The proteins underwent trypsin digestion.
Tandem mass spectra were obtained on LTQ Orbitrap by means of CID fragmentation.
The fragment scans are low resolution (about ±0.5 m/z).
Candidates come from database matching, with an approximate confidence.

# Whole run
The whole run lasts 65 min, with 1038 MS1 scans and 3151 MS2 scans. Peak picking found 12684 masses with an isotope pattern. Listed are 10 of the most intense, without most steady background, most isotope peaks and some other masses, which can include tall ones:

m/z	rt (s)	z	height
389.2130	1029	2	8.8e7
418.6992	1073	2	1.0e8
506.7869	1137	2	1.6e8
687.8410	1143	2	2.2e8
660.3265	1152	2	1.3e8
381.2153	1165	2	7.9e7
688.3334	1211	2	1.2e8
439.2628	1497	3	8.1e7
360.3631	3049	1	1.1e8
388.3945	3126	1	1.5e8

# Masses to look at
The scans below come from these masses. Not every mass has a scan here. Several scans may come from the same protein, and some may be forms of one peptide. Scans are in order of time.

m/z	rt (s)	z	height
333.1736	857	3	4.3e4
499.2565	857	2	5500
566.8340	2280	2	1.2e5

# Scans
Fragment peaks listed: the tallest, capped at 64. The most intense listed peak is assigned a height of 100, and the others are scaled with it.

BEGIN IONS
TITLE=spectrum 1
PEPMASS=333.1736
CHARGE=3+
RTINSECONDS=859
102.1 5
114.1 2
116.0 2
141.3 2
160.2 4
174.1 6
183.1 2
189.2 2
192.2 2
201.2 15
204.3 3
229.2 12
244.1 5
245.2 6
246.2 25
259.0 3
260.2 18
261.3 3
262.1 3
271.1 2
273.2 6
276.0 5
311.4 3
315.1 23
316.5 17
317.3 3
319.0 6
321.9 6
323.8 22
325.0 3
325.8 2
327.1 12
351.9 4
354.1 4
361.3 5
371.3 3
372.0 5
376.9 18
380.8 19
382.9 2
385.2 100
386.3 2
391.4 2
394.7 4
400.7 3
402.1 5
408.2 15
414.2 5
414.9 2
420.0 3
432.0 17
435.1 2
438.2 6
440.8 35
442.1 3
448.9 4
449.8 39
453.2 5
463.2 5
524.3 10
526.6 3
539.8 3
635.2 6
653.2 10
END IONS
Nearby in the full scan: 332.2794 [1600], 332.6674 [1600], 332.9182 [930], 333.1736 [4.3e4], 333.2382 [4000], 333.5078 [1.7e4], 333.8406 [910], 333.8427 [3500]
Assigned peaks: 246.2 (y2), 361.3 (y3), 385.2 (y7^2), 449.8 (y8^2), 229.2 (b2), 453.2 (b4), 376.9 (b7^2), 440.8 (y8-H2O^2), 201.2 (a2)
First choice: VESHLADAR, probability 99%

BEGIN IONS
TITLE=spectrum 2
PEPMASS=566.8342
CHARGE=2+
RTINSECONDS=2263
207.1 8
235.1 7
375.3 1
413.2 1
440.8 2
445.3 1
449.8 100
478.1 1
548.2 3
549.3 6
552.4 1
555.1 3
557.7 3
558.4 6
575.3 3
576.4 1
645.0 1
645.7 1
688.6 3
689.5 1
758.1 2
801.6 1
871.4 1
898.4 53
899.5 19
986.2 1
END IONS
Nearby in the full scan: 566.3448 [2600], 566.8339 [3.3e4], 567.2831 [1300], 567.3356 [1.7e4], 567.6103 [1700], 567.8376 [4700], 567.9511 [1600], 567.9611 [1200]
Assigned peaks: 575.3 (y5), 688.6 (y6), 898.4 (y8), 449.8 (y8^2), 235.1 (b2), 440.8 (y8-H2O^2), 207.1 (a2), 557.7 (parent-H2O^2), 576.4 (y5+i), 689.5 (y6+i), 899.5 (y8+i)
First choice: SFPLLSLLDK, probability 99%

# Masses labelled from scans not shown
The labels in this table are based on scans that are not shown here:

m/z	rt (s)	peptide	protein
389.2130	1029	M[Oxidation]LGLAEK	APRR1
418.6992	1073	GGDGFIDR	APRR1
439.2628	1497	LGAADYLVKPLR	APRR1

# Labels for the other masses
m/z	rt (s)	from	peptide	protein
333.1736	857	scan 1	VESHLADAR	-
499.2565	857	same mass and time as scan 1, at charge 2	VESHLADAR	-
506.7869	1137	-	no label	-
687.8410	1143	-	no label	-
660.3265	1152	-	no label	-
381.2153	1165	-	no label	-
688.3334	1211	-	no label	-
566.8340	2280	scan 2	SFPLLSLLDK	-
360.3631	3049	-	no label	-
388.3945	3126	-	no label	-